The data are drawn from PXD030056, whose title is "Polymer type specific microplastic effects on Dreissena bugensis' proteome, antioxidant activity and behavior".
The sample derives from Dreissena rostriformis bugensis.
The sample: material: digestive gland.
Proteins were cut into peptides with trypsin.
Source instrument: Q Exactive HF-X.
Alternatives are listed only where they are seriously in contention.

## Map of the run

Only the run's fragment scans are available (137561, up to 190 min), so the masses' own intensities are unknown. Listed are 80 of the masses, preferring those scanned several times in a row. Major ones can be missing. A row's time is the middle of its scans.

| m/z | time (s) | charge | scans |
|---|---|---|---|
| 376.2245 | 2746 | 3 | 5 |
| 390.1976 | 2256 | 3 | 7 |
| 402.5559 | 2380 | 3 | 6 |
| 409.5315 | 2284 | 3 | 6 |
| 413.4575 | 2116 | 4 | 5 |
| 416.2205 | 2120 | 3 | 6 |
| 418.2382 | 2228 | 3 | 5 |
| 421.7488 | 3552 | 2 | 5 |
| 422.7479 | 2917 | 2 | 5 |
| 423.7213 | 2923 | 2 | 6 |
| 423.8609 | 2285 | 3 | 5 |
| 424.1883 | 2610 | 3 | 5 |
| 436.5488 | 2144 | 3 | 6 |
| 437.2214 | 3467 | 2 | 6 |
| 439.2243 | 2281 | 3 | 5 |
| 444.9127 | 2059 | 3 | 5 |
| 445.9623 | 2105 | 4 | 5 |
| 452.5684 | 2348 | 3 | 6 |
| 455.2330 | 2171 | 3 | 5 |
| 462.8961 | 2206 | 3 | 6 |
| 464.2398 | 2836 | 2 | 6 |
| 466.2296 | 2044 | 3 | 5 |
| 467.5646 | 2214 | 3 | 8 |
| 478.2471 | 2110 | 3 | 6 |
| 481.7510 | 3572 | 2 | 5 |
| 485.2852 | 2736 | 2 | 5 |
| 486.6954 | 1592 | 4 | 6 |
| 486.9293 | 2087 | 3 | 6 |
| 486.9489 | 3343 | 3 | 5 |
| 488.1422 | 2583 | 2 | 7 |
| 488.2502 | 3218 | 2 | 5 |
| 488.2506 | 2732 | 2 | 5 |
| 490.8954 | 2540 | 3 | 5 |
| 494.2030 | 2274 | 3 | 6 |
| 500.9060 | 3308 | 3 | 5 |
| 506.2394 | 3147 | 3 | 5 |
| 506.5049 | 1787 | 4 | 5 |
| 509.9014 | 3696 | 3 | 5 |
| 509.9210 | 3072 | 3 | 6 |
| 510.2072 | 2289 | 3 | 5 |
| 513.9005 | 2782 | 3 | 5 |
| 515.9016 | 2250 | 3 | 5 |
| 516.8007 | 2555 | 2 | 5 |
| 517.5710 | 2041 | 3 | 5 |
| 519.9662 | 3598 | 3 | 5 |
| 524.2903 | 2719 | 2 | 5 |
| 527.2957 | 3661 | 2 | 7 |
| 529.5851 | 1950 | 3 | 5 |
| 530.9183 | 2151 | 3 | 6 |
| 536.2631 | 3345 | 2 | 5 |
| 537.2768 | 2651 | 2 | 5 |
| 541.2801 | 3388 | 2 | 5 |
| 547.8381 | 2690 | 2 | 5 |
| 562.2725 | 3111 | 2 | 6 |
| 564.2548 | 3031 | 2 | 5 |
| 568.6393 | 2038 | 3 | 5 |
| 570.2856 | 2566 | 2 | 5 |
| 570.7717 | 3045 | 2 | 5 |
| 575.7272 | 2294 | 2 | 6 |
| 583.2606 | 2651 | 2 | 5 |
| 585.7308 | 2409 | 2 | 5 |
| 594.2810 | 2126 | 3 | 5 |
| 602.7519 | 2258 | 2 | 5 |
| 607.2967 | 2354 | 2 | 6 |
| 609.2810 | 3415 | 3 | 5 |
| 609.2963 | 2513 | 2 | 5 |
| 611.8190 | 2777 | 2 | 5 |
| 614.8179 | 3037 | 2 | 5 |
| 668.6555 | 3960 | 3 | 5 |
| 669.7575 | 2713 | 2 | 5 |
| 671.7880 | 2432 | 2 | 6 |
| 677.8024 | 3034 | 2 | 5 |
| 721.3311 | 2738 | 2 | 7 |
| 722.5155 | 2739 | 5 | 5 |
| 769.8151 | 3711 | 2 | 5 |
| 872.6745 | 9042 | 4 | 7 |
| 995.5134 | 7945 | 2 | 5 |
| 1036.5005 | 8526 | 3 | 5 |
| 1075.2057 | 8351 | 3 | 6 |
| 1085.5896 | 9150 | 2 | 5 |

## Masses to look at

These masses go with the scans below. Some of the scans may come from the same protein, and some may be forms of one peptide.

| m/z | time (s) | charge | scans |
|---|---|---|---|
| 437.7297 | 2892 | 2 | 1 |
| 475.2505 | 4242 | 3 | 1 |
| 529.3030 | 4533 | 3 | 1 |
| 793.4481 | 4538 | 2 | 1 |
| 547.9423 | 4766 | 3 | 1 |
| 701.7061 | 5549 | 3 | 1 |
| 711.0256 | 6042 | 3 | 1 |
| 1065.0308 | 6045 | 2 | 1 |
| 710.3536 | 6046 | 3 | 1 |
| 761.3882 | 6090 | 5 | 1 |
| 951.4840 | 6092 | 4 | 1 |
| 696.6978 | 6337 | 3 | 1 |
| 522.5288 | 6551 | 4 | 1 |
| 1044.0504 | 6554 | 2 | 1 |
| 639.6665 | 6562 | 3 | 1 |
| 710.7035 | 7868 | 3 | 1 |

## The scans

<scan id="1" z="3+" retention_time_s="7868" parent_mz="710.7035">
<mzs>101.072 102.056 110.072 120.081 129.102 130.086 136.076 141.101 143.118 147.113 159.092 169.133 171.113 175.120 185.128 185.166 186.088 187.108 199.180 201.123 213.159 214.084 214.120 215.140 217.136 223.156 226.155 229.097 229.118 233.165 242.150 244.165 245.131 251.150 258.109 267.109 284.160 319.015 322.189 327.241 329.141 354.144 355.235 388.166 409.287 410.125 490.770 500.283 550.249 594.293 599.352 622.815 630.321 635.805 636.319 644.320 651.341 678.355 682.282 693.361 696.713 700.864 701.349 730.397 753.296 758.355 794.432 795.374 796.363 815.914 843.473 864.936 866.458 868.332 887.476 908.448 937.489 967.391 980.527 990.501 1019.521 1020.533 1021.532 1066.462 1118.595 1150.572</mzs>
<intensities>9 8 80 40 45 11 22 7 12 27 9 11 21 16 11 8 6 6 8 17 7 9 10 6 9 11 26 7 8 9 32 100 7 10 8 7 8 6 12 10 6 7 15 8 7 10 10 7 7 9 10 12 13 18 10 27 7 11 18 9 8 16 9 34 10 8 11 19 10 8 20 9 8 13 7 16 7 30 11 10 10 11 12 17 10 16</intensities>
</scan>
Peptide call: [Carbamyl]-GLDTDHLIIEHIMVNAAPK
Posterior probability: 65%
Next best: another sequence or form, 35%
Peak annotations: 102.056 (Imm-E); 110.072 (Imm-H); 129.102 (y1-H2O); 130.086 (y1-NH3); 147.113 (y1); 214.120 (b2); 226.155 (y2-H2O); 244.165 (y2); 329.141 (b3); 354.144 (TDH internal); 490.770 (y9 2+); 500.283 (y5); 599.352 (y6); 644.320 (b11 2+); 682.282 (b6); 700.864 (b12 2+); 730.397 (y7); 815.914 (b14 2+); 843.473 (y8); 908.448 (b8); 980.527 (y9); 1021.532 (b9); 1150.572 (b10)

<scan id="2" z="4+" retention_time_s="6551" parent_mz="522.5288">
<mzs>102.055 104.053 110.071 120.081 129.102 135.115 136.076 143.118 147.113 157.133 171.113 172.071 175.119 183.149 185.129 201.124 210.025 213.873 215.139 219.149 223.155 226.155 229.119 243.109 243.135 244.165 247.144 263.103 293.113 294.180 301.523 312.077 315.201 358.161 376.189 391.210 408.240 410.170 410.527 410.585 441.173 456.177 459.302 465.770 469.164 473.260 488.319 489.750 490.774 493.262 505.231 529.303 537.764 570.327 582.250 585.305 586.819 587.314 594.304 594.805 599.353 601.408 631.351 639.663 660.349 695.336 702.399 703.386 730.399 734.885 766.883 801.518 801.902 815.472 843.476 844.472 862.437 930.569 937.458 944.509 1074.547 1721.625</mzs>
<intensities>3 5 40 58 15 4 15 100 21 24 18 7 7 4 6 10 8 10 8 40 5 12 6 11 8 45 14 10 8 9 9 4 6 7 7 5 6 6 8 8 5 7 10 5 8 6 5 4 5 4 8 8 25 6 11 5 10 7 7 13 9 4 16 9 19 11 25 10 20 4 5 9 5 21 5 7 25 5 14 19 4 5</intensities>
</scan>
Peptide call: GLDTDHLIIEHIMVNAAPK
Posterior probability: 99%
Peak annotations: 102.055 (Imm-E); 104.053 (Imm-M); 110.071 (Imm-H); 129.102 (y1-H2O); 143.118 (a2); 147.113 (y1); 171.113 (b2); 226.155 (y2-H2O); 244.165 (y2); 315.201 (y3); 469.164 (DTDH internal); 490.774 (y9 2+); 529.303 (y14 3+); 599.353 (y6); 639.663 (y17 3+); 730.399 (y7); 843.476 (y8)

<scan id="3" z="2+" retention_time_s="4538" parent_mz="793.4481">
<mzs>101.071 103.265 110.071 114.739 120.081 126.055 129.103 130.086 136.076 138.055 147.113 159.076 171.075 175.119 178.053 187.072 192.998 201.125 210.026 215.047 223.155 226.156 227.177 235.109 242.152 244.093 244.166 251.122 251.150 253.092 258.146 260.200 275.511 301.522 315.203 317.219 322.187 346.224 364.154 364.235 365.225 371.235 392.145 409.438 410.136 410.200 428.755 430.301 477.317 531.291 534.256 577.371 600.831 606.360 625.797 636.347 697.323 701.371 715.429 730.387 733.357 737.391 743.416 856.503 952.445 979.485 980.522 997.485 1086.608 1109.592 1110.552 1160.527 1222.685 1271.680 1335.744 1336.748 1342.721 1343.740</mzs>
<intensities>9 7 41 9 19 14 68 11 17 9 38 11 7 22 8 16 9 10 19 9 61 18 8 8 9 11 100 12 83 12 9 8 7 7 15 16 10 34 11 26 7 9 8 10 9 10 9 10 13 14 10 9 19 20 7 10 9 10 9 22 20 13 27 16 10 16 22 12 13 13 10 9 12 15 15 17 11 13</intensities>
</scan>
Relative to scan 2, this peptide measures about 501.20 Da lighter. Recurring here: scan 2's y1, y2, y3 and y7.
Peptide call: HLIIEHIMVNAAPK
Posterior probability: 99%
Peak annotations: 110.071 (Imm-H); 129.103 (y1-H2O); 130.086 (y1-NH3); 147.113 (y1); 223.155 (a2); 226.156 (y2-H2O); 227.177 (LI internal); 244.166 (y2); 251.150 (b2); 315.203 (y3); 346.224 (b3-H2O); 364.235 (b3); 428.755 (b7 2+); 477.317 (b4); 600.831 (b10 2+); 606.360 (b5); 636.347 (b11 2+); 715.429 (a6); 730.387 (y7); 743.416 (b6); 856.503 (b7); 980.522 (y9); 1086.608 (b9); 1109.592 (y10); 1271.680 (b11); 1335.744 (y12); 1336.748 (y12 M+1); 1342.721 (b12)

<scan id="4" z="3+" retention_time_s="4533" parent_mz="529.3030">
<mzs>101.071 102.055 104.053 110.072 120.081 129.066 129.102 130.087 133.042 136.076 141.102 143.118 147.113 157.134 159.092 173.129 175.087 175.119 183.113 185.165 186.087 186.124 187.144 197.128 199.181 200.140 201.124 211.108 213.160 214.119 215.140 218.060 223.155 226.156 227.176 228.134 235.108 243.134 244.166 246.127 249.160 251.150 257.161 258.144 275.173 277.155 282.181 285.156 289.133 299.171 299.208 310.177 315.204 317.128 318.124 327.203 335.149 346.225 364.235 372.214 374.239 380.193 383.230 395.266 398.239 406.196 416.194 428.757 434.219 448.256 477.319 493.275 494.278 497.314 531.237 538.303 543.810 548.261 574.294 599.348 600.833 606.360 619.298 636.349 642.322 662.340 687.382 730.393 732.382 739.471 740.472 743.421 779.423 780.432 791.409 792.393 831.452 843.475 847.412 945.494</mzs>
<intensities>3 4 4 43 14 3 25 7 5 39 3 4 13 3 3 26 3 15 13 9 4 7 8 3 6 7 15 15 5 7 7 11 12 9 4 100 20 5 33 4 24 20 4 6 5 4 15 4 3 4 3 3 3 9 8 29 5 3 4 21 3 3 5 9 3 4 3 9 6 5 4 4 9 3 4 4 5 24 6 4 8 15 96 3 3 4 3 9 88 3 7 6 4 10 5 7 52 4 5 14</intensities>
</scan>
The same neutral mass as scan 3, in a different charge state and at about the same time. The peaks in common include scan 3's b6, b7 2+, b10 2+, b11 2+, y1, y2, y3 and y7.
Peptide call: HLIIEHIMVNAAPK
Posterior probability: 99%
Peak annotations: 102.055 (Imm-E); 104.053 (Imm-M); 110.072 (Imm-H); 129.102 (y1-H2O); 130.087 (y1-NH3); 147.113 (y1); 223.155 (a2); 226.156 (y2-H2O); 244.166 (y2); 251.150 (b2); 285.156 (VNA internal); 315.204 (y3); 346.225 (b3-H2O); 364.235 (b3); 372.214 (b6 2+); 380.193 (IEH internal); 416.194 (MVNA internal); 428.757 (b7 2+); 477.319 (b4); 493.275 (IIEH internal); 494.278 (b8 2+); 543.810 (b9 2+); 599.348 (y6); 600.833 (b10 2+); 606.360 (b5); 636.349 (b11 2+); 730.393 (y7); 743.421 (b6); 843.475 (y8)

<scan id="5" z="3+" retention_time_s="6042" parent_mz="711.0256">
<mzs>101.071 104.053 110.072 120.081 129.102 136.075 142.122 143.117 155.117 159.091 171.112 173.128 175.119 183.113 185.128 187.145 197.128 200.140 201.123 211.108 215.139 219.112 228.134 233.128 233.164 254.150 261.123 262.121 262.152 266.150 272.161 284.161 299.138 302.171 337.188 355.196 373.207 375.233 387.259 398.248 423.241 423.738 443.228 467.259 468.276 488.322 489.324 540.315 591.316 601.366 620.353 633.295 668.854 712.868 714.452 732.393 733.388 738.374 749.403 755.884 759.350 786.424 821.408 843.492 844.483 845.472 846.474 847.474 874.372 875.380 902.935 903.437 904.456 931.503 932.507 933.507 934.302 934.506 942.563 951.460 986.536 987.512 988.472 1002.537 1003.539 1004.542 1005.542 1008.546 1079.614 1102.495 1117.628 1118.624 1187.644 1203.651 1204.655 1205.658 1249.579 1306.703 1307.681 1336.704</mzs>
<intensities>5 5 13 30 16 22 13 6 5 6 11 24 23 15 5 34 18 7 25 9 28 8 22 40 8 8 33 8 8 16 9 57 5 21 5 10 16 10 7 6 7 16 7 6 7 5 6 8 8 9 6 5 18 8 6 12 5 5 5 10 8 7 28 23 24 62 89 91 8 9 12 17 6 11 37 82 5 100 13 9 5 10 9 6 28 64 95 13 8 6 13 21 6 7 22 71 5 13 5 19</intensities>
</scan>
Peptide call: INPYMSSPC[Carbamidomethyl]HVEIILAER selected as M+2
Posterior probability: 90%
Peak annotations: 104.053 (Imm-M); 110.072 (Imm-H); 136.075 (Imm-Y); 175.119 (y1); 200.140 (a2); 211.108 (b2-NH3); 228.134 (b2); 540.315 (y9 2+); 601.366 (y5); 668.854 (y11 2+); 714.452 (y6); 755.884 (y13 2+); 843.492 (y7); 902.935 (y15 2+); 903.437 (y15 2+ M+1); 904.456 (b16-H2O 2+); 942.563 (y8); 951.460 (y16 2+); 1079.614 (y9); 1336.704 (y11)

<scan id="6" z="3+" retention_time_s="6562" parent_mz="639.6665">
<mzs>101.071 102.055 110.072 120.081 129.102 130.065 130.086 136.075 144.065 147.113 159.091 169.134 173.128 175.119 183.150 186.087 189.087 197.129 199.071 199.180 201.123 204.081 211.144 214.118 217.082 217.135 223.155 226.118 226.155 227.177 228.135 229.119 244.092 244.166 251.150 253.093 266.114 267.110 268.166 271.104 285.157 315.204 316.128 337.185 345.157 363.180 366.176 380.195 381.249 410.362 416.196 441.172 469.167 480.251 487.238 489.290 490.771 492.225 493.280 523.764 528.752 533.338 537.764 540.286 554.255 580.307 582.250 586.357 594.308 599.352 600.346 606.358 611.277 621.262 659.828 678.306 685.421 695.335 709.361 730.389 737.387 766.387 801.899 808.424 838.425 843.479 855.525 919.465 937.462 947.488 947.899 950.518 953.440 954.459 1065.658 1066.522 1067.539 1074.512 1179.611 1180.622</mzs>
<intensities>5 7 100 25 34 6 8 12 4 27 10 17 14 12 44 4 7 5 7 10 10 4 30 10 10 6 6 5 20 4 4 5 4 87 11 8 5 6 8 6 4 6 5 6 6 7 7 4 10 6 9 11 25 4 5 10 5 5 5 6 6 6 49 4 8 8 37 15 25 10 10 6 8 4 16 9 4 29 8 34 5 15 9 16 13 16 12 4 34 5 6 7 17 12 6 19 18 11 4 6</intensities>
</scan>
Relative to scan 2, the neutral mass is about 170.11 Da lighter. The peaks in common include scan 2's y1, y2, y3, y6, y7, y8 and y9 2+.
Peptide call: DTDHLIIEHIMVNAAPK
Posterior probability: 99%
Peak annotations: 102.055 (Imm-E); 110.072 (Imm-H); 129.102 (y1-H2O); 130.086 (y1-NH3); 147.113 (y1); 186.087 (NA internal); 189.087 (a2); 199.071 (b2-H2O); 199.180 (LI-CO internal); 214.118 (VN internal); 217.082 (b2); 223.155 (HL-CO internal); 226.155 (y2-H2O); 227.177 (LI internal); 244.166 (y2); 251.150 (HL internal); 253.093 (DH internal); 267.110 (EH internal); 285.157 (VNA internal); 315.204 (y3); 345.157 (MVN internal); 366.176 (DHL internal); 380.195 (IEH internal); 416.196 (MVNA internal); 441.172 (a4); 469.167 (b4); 490.771 (y9 2+); 493.280 (IIEH internal); 537.764 (b9 2+); 554.255 (a5); 582.250 (b5); 594.308 (b10 2+); 599.352 (y6); 659.828 (b11 2+); 695.335 (b6); 709.361 (b12 2+); 730.389 (y7); 766.387 (b13 2+); 801.899 (b14 2+); 808.424 (b7); 843.479 (y8); 937.462 (b8); 1074.512 (b9)

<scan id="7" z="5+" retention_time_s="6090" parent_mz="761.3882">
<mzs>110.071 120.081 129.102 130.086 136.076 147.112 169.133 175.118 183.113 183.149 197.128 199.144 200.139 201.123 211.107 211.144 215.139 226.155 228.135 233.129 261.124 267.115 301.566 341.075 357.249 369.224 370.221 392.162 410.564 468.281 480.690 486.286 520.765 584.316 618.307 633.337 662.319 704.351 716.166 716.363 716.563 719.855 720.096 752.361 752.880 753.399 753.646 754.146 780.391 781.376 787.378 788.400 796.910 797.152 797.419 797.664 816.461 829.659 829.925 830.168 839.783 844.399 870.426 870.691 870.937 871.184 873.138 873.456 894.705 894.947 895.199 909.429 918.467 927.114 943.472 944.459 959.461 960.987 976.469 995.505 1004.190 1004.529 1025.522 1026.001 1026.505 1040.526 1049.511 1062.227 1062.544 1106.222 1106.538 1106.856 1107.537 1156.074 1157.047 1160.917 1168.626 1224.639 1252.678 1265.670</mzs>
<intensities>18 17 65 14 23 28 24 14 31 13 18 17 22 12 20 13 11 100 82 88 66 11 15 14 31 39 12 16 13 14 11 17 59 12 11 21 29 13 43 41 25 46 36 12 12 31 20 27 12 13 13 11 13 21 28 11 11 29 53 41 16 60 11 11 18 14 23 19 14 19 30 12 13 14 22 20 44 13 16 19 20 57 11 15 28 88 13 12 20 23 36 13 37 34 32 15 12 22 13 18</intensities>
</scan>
Peptide call: unknown

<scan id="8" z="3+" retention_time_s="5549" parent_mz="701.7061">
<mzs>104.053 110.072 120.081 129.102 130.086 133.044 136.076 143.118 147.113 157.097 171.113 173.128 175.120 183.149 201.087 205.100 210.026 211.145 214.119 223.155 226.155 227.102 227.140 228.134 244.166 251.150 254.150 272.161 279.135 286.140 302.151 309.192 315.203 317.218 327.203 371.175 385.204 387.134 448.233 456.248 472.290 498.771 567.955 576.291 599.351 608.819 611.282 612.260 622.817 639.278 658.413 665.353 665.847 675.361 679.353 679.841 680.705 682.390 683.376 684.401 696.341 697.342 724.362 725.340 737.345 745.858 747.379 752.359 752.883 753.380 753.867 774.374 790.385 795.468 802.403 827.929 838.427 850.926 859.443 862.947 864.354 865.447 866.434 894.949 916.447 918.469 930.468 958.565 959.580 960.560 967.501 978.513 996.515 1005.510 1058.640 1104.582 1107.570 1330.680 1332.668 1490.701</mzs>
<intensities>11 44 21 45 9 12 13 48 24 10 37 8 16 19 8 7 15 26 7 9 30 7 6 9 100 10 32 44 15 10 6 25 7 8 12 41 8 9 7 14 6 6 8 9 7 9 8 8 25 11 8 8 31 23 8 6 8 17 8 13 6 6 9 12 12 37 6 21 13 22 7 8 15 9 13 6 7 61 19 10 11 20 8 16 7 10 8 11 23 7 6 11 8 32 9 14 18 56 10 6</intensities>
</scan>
Compared with scan 2, the neutral mass is about 16.01 Da heavier. Shared peaks include scan 2's b2, y1, y2, y3 and y6. Moved by the same mass, divided by the ion's charge: scan 2's y9 2+ to 498.771.
Peptide call: GLDTDHLIIEHIM[Oxidation]VNAAPK
Posterior probability: 90%
Peak annotations: 104.053 (Imm-M); 110.072 (Imm-H); 129.102 (y1-H2O); 130.086 (y1-NH3); 143.118 (a2); 147.113 (y1); 171.113 (b2); 226.155 (y2-H2O); 227.140 (y2-NH3); 244.166 (y2); 286.140 (b3); 315.203 (y3); 498.771 (y9 2+); 599.351 (y6); 611.282 (a6); 622.817 (b11 2+); 639.278 (b6); 679.353 (b12 2+); 682.390 (y7-CH4SO); 724.362 (a7); 752.359 (b7); 752.883 (b13 2+); 753.380 (b13 2+ M+1); 795.468 (y8-CH4SO); 802.403 (b14 2+); 850.926 (b15-NH3 2+); 859.443 (b15 2+); 865.447 (b8); 894.949 (b16 2+); 930.468 (b17 2+); 978.513 (b9); 996.515 (y9); 1107.570 (b10)

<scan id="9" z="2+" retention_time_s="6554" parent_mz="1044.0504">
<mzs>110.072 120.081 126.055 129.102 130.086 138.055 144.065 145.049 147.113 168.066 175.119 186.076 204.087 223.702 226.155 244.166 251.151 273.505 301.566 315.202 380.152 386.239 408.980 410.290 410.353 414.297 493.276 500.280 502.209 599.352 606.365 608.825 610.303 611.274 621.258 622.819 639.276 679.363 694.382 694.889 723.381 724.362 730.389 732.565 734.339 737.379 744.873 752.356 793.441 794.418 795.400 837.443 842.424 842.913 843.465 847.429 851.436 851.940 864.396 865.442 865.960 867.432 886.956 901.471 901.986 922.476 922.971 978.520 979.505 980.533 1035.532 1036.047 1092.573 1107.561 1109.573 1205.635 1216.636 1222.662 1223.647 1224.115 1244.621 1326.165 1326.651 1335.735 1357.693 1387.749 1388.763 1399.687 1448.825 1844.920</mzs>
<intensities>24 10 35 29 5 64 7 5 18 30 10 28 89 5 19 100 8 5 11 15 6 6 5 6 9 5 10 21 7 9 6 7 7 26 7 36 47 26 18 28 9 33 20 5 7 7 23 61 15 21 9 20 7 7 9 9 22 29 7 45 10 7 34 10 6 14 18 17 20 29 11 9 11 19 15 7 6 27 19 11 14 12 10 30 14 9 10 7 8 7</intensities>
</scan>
Same neutral mass as scan 2, at another charge and at about the same time. Recurring here: scan 2's y1, y2, y3, y6, y7 and y8.
Peptide call: GLDTDHLIIEHIMVNAAPK
Posterior probability: 99%
Peak annotations: 110.072 (Imm-H); 129.102 (y1-H2O); 130.086 (y1-NH3); 147.113 (y1); 226.155 (y2-H2O); 244.166 (y2); 251.151 (HL internal); 315.202 (y3); 386.239 (y4); 493.276 (IIEH internal); 500.280 (y5); 502.209 (b5); 599.352 (y6); 611.274 (a6); 621.258 (b6-H2O); 622.819 (b11 2+); 639.276 (b6); 679.363 (b12 2+); 724.362 (a7); 730.389 (y7); 734.339 (b7-H2O); 744.873 (b13 2+); 752.356 (b7); 793.441 (y14 2+); 794.418 (b14 2+); 837.443 (a8); 842.424 (b15-H2O 2+); 842.913 (b15-NH3 2+); 843.465 (y8); 847.429 (b8-H2O); 851.436 (b15 2+); 851.940 (b15 2+ M+1); 865.442 (b8); 886.956 (b16 2+); 901.471 (y16 2+); 922.476 (b17 2+); 922.971 (b17 2+ M+1); 978.520 (b9); 980.533 (y9); 1035.532 (prec-NH3 2+); 1107.561 (b10); 1109.573 (y10); 1205.635 (y11-NH3); 1216.636 (a11); 1222.662 (y11); 1244.621 (b11); 1335.735 (y12); 1357.693 (b12); 1448.825 (y13)

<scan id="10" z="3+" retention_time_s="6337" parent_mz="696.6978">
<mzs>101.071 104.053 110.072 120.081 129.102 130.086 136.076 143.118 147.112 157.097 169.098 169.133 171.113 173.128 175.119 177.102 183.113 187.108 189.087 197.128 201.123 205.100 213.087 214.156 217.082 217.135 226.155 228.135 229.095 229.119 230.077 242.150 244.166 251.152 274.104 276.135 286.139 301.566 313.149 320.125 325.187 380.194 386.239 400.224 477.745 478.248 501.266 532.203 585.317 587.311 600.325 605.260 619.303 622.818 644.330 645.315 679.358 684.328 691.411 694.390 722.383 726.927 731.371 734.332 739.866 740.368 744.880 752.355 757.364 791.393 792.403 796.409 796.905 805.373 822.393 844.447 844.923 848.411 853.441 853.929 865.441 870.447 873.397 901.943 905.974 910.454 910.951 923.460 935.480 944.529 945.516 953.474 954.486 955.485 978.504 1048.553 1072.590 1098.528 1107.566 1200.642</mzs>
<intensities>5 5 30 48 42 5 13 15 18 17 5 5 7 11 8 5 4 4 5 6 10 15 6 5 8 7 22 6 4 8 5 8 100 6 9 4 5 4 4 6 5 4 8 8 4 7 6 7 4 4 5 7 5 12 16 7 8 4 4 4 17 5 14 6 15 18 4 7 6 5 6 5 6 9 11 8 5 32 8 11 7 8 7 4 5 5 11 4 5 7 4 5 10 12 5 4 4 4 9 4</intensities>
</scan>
Relative to scan 9, the neutral mass is about 0.99 Da heavier. The peaks in common include that scan's b8, b10, b11 2+, b12 2+, b13 2+, y1, y2 and y4. Shifted by that mass: that scan's y5 to 501.266, y6 to 600.325, y7 to 731.371, y8 to 844.447.
Peptide call: GLDTDHLIIEHIMVN[Deamidated]AAPK
Posterior probability: 98%
Peak annotations: 104.053 (Imm-M); 110.072 (Imm-H); 129.102 (y1-H2O); 130.086 (y1-NH3); 143.118 (a2); 147.112 (y1); 171.113 (b2); 226.155 (y2-H2O); 244.166 (y2); 286.139 (b3); 380.194 (IEH internal); 386.239 (y4); 501.266 (y5); 600.325 (y6); 622.818 (b11 2+); 679.358 (b12 2+); 731.371 (y7); 744.880 (b13 2+); 752.355 (b7); 844.447 (y8); 865.441 (b8); 1107.566 (b10)

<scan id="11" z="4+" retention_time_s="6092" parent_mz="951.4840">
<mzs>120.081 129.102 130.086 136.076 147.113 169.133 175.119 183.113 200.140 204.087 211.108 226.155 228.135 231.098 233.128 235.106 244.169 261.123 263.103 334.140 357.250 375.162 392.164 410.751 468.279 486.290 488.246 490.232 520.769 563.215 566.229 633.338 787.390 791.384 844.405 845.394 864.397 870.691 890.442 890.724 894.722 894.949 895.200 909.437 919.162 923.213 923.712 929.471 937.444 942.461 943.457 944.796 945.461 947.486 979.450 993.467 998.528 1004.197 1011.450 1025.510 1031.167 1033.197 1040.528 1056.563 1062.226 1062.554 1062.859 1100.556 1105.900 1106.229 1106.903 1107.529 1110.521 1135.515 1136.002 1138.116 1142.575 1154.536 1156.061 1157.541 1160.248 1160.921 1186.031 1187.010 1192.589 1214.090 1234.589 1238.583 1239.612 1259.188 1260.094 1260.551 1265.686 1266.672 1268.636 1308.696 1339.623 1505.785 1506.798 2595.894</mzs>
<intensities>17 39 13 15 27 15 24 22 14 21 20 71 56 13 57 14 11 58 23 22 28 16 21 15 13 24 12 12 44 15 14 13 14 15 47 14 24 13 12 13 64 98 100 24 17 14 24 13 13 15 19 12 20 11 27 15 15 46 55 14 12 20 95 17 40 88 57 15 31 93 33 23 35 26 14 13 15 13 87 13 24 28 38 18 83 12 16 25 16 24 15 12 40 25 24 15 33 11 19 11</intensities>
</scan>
Peptide call: no peptide assigned

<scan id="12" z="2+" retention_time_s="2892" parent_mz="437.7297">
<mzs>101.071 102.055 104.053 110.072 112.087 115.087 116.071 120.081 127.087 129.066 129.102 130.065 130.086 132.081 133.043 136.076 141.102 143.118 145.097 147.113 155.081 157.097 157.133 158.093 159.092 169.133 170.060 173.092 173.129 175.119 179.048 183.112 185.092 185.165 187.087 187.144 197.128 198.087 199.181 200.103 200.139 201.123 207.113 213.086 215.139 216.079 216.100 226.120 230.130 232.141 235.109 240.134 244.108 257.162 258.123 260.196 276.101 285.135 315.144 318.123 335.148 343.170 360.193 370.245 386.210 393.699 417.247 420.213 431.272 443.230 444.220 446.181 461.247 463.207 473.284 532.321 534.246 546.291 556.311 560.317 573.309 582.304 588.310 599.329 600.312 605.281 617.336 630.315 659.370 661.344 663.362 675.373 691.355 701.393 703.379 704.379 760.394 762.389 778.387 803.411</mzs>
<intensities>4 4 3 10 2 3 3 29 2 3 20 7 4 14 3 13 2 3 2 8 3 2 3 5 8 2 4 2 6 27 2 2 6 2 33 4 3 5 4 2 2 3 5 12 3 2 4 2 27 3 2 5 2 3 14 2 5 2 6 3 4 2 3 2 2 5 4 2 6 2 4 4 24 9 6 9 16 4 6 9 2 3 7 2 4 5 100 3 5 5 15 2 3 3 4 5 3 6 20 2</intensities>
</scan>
Peptide call: AWGVTQGR
Posterior probability: 99%
Peak annotations: 101.071 (Imm-Q); 112.087 (Imm-R-NH3); 158.093 (y1-NH3); 159.092 (Imm-W); 175.119 (y1); 230.130 (a2); 232.141 (y2); 258.123 (b2); 315.144 (b3); 343.170 (y3-NH3); 360.193 (y3); 393.699 (y7-NH3 2+); 443.230 (y4-H2O); 444.220 (y4-NH3); 461.247 (y4); 560.317 (y5); 599.329 (y6-H2O); 600.312 (y6-NH3); 617.336 (y6); 803.411 (y7)
Probable co-eluting peptide: KQIADFAAQC[Carbamidomethyl]R (3+), giving 257.162 (b2); 335.148 (y2); 370.245 (b3); 463.207 (y3); 534.246 (y4); 556.311 (b5); 605.281 (y5); 703.379 (b6)

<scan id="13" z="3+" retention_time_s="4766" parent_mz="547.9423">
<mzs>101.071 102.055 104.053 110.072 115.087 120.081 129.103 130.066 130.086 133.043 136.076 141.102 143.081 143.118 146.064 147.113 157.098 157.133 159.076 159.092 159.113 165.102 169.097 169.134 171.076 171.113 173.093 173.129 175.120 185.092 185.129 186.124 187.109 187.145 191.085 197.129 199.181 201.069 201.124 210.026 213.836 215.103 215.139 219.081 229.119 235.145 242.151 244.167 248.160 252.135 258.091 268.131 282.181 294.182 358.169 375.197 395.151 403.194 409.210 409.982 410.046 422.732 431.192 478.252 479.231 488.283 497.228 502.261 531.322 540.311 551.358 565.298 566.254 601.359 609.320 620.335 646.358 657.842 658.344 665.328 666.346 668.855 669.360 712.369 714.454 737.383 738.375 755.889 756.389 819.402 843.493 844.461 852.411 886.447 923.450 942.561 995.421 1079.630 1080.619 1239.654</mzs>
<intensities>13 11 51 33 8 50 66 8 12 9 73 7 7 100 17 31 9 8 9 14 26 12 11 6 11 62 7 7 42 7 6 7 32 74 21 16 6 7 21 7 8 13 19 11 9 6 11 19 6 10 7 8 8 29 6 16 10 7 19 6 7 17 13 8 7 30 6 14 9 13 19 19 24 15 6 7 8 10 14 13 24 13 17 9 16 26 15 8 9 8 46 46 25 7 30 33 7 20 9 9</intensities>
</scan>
Peptide call: MSSPC[Carbamidomethyl]HVEIILAER
Posterior probability: 99%
Peak annotations: 102.055 (Imm-E); 104.053 (Imm-M); 110.072 (Imm-H); 133.043 (Imm-C(cam)); 175.120 (y1); 191.085 (a2); 201.069 (b2-H2O); 219.081 (b2); 358.169 (y3-NH3); 375.197 (y3); 395.151 (PC[Carbamidomethyl]H internal); 488.283 (y4); 540.311 (y9 2+); 601.359 (y5); 620.335 (y10 2+); 668.855 (y11 2+); 669.360 (y11 2+ M+1); 712.369 (y12 2+); 714.454 (y6); 755.889 (y13 2+); 756.389 (y13 2+ M+1); 843.493 (y7); 942.561 (y8); 1079.630 (y9); 1239.654 (y10)

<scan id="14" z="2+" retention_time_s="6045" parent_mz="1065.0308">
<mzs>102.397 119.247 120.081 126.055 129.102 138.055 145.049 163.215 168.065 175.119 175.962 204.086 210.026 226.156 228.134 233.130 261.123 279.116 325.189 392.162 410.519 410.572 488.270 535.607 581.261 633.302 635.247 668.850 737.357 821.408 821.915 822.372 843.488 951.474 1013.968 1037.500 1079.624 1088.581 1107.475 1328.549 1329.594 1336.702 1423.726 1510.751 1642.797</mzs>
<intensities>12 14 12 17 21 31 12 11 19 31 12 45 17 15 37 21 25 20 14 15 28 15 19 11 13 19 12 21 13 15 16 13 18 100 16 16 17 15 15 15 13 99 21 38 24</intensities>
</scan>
Relative to scan 13, the neutral mass is about 487.24 Da heavier. Recurring here: scan 13's y1, y7, y9 and y11 2+.
Peptide call: INPYMSSPC[Carbamidomethyl]HVEIILAER
Posterior probability: 99%
Peak annotations: 175.119 (y1); 228.134 (b2); 233.130 (PY-CO internal); 261.123 (PY internal); 325.189 (b3); 392.162 (PYM internal); 668.850 (y11 2+); 821.408 (b14 2+); 821.915 (b14 2+ M+1); 843.488 (y7); 951.474 (y16 2+); 1079.624 (y9); 1336.702 (y11); 1423.726 (y12); 1510.751 (y13)

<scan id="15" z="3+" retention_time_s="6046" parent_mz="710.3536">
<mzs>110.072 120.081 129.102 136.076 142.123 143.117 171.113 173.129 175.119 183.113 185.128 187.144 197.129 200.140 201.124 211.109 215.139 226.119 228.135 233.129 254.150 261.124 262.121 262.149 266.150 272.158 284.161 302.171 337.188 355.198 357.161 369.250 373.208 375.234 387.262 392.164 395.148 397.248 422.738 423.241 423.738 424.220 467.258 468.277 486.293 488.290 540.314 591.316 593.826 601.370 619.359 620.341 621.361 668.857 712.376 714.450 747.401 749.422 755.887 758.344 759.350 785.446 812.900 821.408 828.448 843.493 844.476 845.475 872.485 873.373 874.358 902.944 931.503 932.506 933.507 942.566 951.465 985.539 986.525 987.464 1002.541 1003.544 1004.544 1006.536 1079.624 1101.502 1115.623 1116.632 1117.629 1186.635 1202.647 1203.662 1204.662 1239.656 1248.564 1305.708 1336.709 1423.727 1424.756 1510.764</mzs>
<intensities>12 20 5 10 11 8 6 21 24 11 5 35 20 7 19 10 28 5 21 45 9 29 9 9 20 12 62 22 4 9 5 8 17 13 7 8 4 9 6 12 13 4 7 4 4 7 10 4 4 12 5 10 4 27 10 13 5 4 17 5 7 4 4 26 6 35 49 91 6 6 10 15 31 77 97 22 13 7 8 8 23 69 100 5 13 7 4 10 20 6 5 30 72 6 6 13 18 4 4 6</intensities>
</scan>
Same neutral mass as scan 14, in a different charge state and at about the same time. The peaks in common include that scan's y1, y7, y9, y11, y11 2+, y12, y13 and y16 2+.
Peptide call: INPYMSSPC[Carbamidomethyl]HVEIILAER
Posterior probability: 99%
Peak annotations: 110.072 (Imm-H); 136.076 (Imm-Y); 175.119 (y1); 200.140 (a2); 211.109 (b2-NH3); 228.135 (b2); 392.164 (PYM internal); 395.148 (PC[Carbamidomethyl]H internal); 488.290 (y4); 540.314 (y9 2+); 601.370 (y5); 620.341 (y10 2+); 668.857 (y11 2+); 712.376 (y12 2+); 714.450 (y6); 755.887 (y13 2+); 812.900 (y14-NH3 2+); 821.408 (b14 2+); 843.493 (y7); 873.373 (b8-NH3); 902.944 (y15 2+); 942.566 (y8); 951.465 (y16 2+); 1079.624 (y9); 1239.656 (y10); 1336.709 (y11); 1423.727 (y12); 1510.764 (y13)
Probable co-eluting peptide: ITSLASPQMILSR (2+), giving 215.139 (b2); 302.171 (b3); 375.234 (y3); 486.293 (b5); 619.359 (y5); 844.476 (y7); 931.503 (y8); 1002.541 (y9); 1115.623 (y10)

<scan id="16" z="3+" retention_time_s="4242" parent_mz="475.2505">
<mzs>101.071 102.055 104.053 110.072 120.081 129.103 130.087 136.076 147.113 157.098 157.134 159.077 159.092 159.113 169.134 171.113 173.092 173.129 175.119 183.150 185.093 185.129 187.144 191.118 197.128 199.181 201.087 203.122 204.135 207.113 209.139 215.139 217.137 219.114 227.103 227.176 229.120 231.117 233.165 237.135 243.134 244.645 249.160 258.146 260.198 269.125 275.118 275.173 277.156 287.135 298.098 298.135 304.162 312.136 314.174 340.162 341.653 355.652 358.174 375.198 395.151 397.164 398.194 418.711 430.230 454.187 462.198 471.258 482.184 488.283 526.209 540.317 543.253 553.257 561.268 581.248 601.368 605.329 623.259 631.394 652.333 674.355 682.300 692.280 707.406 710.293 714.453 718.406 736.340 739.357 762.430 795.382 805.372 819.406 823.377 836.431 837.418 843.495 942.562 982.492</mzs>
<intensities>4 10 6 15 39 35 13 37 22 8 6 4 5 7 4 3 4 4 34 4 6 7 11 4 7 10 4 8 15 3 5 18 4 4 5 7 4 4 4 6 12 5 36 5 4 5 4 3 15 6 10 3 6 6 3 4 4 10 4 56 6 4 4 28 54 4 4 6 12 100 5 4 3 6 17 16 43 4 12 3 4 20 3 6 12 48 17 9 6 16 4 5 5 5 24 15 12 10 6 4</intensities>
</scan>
Compared with scan 13, the neutral mass is about 218.08 Da lighter. Shared peaks include scan 13's y1, y3, y4, y5, y6, y7, y8 and y9 2+.
Peptide call: SPC[Carbamidomethyl]HVEIILAER
Posterior probability: 99%
Peak annotations: 102.055 (Imm-E); 110.072 (Imm-H); 157.098 (a2); 175.119 (y1); 185.093 (b2); 244.645 (y4 2+); 287.135 (y2-NH3); 304.162 (y2); 314.174 (LAE internal); 355.652 (b6 2+); 358.174 (y3-NH3); 375.198 (y3); 395.151 (PC[Carbamidomethyl]H internal); 397.164 (C[Carbamidomethyl]HV internal); 454.187 (a4); 471.258 (y4-NH3); 482.184 (b4); 488.283 (y4); 526.209 (C[Carbamidomethyl]HVE internal); 540.317 (y9 2+); 553.257 (a5); 581.248 (b5); 601.368 (y5); 623.259 (PC[Carbamidomethyl]HVE internal); 682.300 (a6); 692.280 (b6-H2O); 710.293 (b6); 714.453 (y6); 795.382 (a7); 805.372 (b7-H2O); 823.377 (b7); 843.495 (y7); 942.562 (y8)

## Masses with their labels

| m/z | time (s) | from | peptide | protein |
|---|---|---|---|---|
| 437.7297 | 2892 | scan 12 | AWGVTQGR | Large ribosomal subunit protein uL22 (A0A9D4KBY9) |
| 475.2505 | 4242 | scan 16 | SPC[Carbamidomethyl]HVEIILAER | Large ribosomal subunit protein uL22 (A0A9D4KBY9) |
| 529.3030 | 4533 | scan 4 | HLIIEHIMVNAAPK | Large ribosomal subunit protein uL22 (A0A9D4KBY9) |
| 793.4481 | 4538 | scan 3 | HLIIEHIMVNAAPK | Large ribosomal subunit protein uL22 (A0A9D4KBY9) |
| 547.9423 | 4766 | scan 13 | MSSPC[Carbamidomethyl]HVEIILAER | Large ribosomal subunit protein uL22 (A0A9D4KBY9) |
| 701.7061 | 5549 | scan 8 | GLDTDHLIIEHIM[Oxidation]VNAAPK | Large ribosomal subunit protein uL22 (A0A9D4KBY9) |
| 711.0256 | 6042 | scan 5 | INPYMSSPC[Carbamidomethyl]HVEIILAER selected as M+2 | Large ribosomal subunit protein uL22 (A0A9D4KBY9) |
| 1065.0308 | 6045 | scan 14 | INPYMSSPC[Carbamidomethyl]HVEIILAER | Large ribosomal subunit protein uL22 (A0A9D4KBY9) |
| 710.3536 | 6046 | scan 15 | INPYMSSPC[Carbamidomethyl]HVEIILAER | Large ribosomal subunit protein uL22 (A0A9D4KBY9) |
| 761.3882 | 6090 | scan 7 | unlabelled | - |
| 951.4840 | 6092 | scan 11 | unlabelled | - |
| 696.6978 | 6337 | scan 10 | GLDTDHLIIEHIMVN[Deamidated]AAPK | Large ribosomal subunit protein uL22 (A0A9D4KBY9) |
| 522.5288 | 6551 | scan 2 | GLDTDHLIIEHIMVNAAPK | Large ribosomal subunit protein uL22 (A0A9D4KBY9) |
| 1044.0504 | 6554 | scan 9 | GLDTDHLIIEHIMVNAAPK | Large ribosomal subunit protein uL22 (A0A9D4KBY9) |
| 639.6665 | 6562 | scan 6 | DTDHLIIEHIMVNAAPK | Large ribosomal subunit protein uL22 (A0A9D4KBY9) |
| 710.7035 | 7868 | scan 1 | [Carbamyl]-GLDTDHLIIEHIMVNAAPK (uncertain) | Large ribosomal subunit protein uL22 (A0A9D4KBY9), if the peptide is right |

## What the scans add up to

- Scans 2, 3, 4, 5, 6, 8, 9, 10, 12, 13, 14, 15 and 16: 7 peptides of Large ribosomal subunit protein uL22 (DPMN_110398, A0A9D4KBY9, Dreissena polymorpha). These scans cover residues 75-82, 106-124 and 136-153 of its 186 residues. Scan 1 may belong here too.